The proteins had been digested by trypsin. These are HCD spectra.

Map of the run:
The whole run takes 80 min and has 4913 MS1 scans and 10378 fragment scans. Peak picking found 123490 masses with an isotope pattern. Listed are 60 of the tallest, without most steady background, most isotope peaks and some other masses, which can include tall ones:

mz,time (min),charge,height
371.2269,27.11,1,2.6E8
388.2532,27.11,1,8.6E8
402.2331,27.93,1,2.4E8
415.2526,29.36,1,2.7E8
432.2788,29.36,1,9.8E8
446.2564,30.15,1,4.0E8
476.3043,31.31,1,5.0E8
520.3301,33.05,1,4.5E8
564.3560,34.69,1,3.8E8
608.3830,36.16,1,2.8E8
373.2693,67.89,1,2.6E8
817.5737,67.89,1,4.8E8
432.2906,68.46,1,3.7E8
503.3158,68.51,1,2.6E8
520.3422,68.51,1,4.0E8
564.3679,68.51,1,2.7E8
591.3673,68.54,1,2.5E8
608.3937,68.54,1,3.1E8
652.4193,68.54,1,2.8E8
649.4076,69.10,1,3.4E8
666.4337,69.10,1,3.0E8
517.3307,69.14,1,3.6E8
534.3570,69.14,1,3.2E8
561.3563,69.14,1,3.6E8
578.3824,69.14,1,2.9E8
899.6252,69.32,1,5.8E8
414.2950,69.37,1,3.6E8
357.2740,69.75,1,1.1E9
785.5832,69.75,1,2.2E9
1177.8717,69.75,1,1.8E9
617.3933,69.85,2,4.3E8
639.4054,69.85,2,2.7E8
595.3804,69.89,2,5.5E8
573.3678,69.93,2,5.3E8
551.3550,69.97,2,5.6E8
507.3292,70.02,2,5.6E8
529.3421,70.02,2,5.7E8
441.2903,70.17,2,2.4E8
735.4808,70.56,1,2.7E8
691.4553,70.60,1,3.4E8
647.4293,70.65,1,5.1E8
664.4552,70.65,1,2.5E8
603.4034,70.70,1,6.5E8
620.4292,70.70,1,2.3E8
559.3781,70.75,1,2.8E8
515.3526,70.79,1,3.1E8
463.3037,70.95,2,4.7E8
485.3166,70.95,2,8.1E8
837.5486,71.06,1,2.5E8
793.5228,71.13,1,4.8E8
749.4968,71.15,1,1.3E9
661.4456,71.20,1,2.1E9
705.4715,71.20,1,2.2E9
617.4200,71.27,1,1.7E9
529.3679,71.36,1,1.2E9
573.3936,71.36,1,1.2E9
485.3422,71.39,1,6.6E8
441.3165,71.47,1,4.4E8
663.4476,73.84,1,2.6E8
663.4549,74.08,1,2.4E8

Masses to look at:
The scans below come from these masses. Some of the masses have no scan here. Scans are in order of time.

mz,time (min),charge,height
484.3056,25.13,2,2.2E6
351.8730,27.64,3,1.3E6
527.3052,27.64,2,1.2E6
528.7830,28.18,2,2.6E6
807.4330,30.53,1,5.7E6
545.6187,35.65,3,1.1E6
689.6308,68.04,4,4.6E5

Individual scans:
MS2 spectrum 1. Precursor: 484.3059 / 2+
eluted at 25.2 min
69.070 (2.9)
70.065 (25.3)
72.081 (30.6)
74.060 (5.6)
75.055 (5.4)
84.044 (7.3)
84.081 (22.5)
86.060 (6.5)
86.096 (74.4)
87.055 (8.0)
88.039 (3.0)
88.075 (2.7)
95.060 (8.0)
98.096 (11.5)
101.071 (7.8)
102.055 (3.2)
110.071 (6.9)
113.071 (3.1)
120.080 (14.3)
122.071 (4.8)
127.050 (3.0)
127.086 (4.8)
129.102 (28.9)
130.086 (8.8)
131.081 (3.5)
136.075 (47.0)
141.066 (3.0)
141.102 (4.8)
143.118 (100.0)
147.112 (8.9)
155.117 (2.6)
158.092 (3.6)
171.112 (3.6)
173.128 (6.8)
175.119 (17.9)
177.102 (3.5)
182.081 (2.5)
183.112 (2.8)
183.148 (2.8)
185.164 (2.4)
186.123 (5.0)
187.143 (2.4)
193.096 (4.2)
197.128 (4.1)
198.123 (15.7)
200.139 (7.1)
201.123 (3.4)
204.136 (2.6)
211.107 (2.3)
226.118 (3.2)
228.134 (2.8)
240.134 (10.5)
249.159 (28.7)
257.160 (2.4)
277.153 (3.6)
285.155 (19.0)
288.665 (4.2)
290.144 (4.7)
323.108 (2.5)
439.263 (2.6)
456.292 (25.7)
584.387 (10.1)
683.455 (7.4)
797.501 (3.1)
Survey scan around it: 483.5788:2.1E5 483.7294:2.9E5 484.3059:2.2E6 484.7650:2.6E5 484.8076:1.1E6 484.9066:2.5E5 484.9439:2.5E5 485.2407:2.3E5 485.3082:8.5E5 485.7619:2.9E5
Fragment assignments: 70.065 [immonium P]; 72.081 [immonium V]; 84.081 [immonium K-NH3]; 86.096 [immonium L/I]; 87.055 [immonium N]; 143.118 [a1]; 158.092 [y1-NH3]; 171.112 [b1]; 175.119 [y1]; 257.160 [a2]; 285.155 [b2]; 439.263 [y4-NH3]; 456.292 [y4]; 584.387 [y5]; 683.455 [y6]; 797.501 [y7]
What it could be:
1. (+57.02)-LNVKPLAR (prob. 0.85)

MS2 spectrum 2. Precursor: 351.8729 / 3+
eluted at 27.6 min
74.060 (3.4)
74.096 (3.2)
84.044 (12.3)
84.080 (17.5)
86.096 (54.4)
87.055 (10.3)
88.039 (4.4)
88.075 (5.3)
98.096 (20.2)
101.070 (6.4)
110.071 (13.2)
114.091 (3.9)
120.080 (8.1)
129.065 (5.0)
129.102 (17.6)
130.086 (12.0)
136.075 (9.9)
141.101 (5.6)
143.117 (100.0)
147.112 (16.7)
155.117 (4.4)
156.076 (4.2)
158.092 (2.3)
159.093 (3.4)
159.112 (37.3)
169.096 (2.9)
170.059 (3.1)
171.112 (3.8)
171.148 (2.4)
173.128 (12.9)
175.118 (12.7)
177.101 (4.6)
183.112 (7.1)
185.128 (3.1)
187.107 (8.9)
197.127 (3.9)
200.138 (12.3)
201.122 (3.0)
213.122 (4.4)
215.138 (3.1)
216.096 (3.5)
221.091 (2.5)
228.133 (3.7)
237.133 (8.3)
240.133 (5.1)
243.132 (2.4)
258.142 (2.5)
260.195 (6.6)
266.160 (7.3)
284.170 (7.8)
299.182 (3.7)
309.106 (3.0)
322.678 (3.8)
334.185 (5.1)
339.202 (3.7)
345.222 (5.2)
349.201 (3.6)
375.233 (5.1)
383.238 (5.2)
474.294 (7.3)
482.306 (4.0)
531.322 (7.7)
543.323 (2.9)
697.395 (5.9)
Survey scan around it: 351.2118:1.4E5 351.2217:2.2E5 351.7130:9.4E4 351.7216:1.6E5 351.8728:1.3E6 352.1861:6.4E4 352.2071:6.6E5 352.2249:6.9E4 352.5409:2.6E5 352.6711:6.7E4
Fragment assignments: 74.060 [y1^2+]; 84.044 [immonium Q-NH3]; 84.080 [immonium K-NH3]; 86.096 [immonium L/I]; 101.070 [immonium Q]; 110.071 [immonium H]; 129.102 [y1-H2O]; 130.086 [y1-NH3]; 143.117 [a1]; 147.112 [y1]; 159.112 [internal-SV-CO]; 169.096 [internal-SV-H2O]; 171.112 [b1]; 187.107 [internal-SV]; 200.138 [internal-QV-CO]; 216.096 [internal-SQ]; 228.133 [internal-QV]; 237.133 [internal-VH]; 240.133 [b2-H2O]; 258.142 [b2]; 266.160 [y2-H2O]; 284.170 [y2]; 339.202 [b3-H2O]; 349.201 [y6^2+]; 383.238 [y3]; 482.306 [y4]; 697.395 [y6]
What it could be:
1. (+57.02)-LSVSQVVHK (prob. 0.85)

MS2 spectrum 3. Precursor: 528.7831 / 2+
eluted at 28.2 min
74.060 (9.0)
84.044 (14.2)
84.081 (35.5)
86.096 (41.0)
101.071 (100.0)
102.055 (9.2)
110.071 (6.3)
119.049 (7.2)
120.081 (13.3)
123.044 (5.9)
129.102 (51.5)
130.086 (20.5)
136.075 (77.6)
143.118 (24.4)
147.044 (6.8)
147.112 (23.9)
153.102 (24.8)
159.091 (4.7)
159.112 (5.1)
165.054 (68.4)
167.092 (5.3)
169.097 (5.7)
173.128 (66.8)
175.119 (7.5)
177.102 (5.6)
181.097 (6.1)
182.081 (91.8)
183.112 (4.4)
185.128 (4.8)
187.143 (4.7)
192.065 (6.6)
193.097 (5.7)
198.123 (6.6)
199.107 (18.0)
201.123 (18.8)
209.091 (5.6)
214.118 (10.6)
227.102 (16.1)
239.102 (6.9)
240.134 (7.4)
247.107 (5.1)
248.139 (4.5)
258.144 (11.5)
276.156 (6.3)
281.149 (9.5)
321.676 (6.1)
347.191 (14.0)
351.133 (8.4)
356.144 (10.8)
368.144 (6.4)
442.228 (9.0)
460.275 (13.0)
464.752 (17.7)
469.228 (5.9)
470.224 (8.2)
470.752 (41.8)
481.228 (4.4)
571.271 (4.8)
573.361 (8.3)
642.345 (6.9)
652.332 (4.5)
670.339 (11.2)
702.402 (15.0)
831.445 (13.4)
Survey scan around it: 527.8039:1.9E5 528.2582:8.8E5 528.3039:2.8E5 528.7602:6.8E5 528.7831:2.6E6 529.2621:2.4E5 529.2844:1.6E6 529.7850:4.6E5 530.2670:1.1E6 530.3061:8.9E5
Fragment assignments: 84.044 [immonium E-H2O]; 84.081 [immonium K-NH3]; 86.096 [immonium L/I]; 101.071 [a1]; 102.055 [immonium E]; 129.102 [y1-H2O]; 130.086 [y1-NH3]; 147.112 [y1]; 198.123 [a2]; 258.144 [y2-H2O]; 276.156 [y2]; 347.191 [y3]; 356.144 [internal-PEE]; 460.275 [y4]; 464.752 [y8^2+]; 469.228 [internal-PEEI]; 573.361 [y5]; 702.402 [y6]; 831.445 [y7]
What it could be:
1. (+57.02)-APEEILAEK (prob. 0.90)

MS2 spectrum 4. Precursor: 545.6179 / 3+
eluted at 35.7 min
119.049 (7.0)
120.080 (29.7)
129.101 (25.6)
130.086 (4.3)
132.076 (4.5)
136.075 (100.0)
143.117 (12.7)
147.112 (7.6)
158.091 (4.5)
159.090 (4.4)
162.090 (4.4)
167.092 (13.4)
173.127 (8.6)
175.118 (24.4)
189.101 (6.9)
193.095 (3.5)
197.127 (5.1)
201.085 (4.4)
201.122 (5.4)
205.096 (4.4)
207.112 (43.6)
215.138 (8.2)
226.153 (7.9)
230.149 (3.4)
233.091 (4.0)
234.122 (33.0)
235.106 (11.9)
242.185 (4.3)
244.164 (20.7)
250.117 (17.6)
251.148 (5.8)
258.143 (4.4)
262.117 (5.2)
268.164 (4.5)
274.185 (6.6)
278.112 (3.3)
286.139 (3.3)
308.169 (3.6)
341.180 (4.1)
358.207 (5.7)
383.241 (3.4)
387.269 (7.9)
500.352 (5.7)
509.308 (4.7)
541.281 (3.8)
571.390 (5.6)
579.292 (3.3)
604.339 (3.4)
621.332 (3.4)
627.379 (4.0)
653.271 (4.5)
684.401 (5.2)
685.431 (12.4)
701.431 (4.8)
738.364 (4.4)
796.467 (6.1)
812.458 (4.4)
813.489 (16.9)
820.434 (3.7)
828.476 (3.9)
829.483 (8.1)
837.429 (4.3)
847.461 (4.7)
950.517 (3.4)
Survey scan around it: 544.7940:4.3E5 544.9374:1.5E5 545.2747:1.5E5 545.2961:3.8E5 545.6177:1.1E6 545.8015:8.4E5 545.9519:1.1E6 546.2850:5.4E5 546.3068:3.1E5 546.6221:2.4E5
Fragment assignments: 129.101 [y1-H2O]; 130.086 [y1-NH3]; 136.075 [immonium Y]; 147.112 [y1]; 159.090 [immonium W]; 207.112 [a2]; 226.153 [y2-H2O]; 235.106 [b2]; 244.164 [y2]; 341.180 [y3-NH3]; 358.207 [y3]; 738.364 [y5]; 837.429 [y6]; 950.517 [y7]
What it could be:
1. YAAELHLVH(+57.02)WNPK (prob. 0.75)

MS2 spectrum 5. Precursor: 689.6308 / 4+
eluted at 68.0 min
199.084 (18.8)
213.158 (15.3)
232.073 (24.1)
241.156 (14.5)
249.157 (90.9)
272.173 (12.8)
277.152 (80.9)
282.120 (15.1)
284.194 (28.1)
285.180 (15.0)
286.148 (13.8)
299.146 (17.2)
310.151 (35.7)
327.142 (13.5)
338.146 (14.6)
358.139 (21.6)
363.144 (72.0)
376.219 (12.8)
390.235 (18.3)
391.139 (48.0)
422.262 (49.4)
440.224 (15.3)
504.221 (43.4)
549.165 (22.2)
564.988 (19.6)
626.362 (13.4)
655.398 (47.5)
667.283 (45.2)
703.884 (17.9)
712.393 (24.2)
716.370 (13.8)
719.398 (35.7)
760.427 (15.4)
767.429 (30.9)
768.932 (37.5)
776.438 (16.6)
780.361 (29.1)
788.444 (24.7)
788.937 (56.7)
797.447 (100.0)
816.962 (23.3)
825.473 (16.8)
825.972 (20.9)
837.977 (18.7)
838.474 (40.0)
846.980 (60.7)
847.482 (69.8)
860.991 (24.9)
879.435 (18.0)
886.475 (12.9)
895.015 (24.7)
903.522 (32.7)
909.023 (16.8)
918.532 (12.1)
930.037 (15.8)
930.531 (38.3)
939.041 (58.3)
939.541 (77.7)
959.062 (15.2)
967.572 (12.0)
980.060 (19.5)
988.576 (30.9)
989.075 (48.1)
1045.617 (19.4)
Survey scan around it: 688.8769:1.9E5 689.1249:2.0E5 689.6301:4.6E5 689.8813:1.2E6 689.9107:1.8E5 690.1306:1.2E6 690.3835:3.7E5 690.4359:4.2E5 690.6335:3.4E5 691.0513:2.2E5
Fragment assignments: 213.158 [internal-LV]; 249.157 [internal-LY-CO]; 277.152 [internal-LY]; 284.194 [internal-LVA]; 286.148 [y2-H2O]; 327.142 [b2-CH4SO]; 363.144 [a2]; 376.219 [internal-YLV]; 390.235 [internal-LYL]; 391.139 [b2]; 440.224 [b3-CH4SO]; 504.221 [b3]; 564.988 [y13^3+]; 626.362 [y15^3+]; 667.283 [b4]; 703.884 [y10-NH3^2+]; 712.393 [y10^2+]; 716.370 [b5-CH4SO]; 760.427 [y11-NH3^2+]; 768.932 [y11^2+]; 780.361 [b5]; 788.444 [y12-H2O^2+]; 788.937 [y12-NH3^2+]; 797.447 [y12^2+]; 837.977 [y13-H2O^2+]; 838.474 [y13-NH3^2+]; 846.980 [y13^2+]; 847.482 [y13^2+ iso1]; 879.435 [b6]; 886.475 [b7-CH4SO]; 895.015 [y14-NH3^2+]; 903.522 [y14^2+]; 930.037 [y15-H2O^2+]; 930.531 [y15-NH3^2+]; 939.041 [y15^2+]; 939.541 [y15^2+ iso1]; 980.060 [y16-NH3^2+]; 988.576 [y16^2+]; 989.075 [y16^2+ iso1]
What it could be:
1. (+57.02)-M(+15.99)WLYLVALVGLWTLLRFFRER (prob. 0.35)

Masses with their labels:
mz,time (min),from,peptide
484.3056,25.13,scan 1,(+57.02)-LNVKPLAR
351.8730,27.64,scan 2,(+57.02)-LSVSQVVHK
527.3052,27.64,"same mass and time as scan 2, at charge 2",(+57.02)-LSVSQVVHK
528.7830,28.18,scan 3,(+57.02)-APEEILAEK
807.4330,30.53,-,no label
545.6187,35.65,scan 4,YAAELHLVH(+57.02)WNPK (uncertain)
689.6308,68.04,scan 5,(+57.02)-M(+15.99)WLYLVALVGLWTLLRFFRER (only a guess)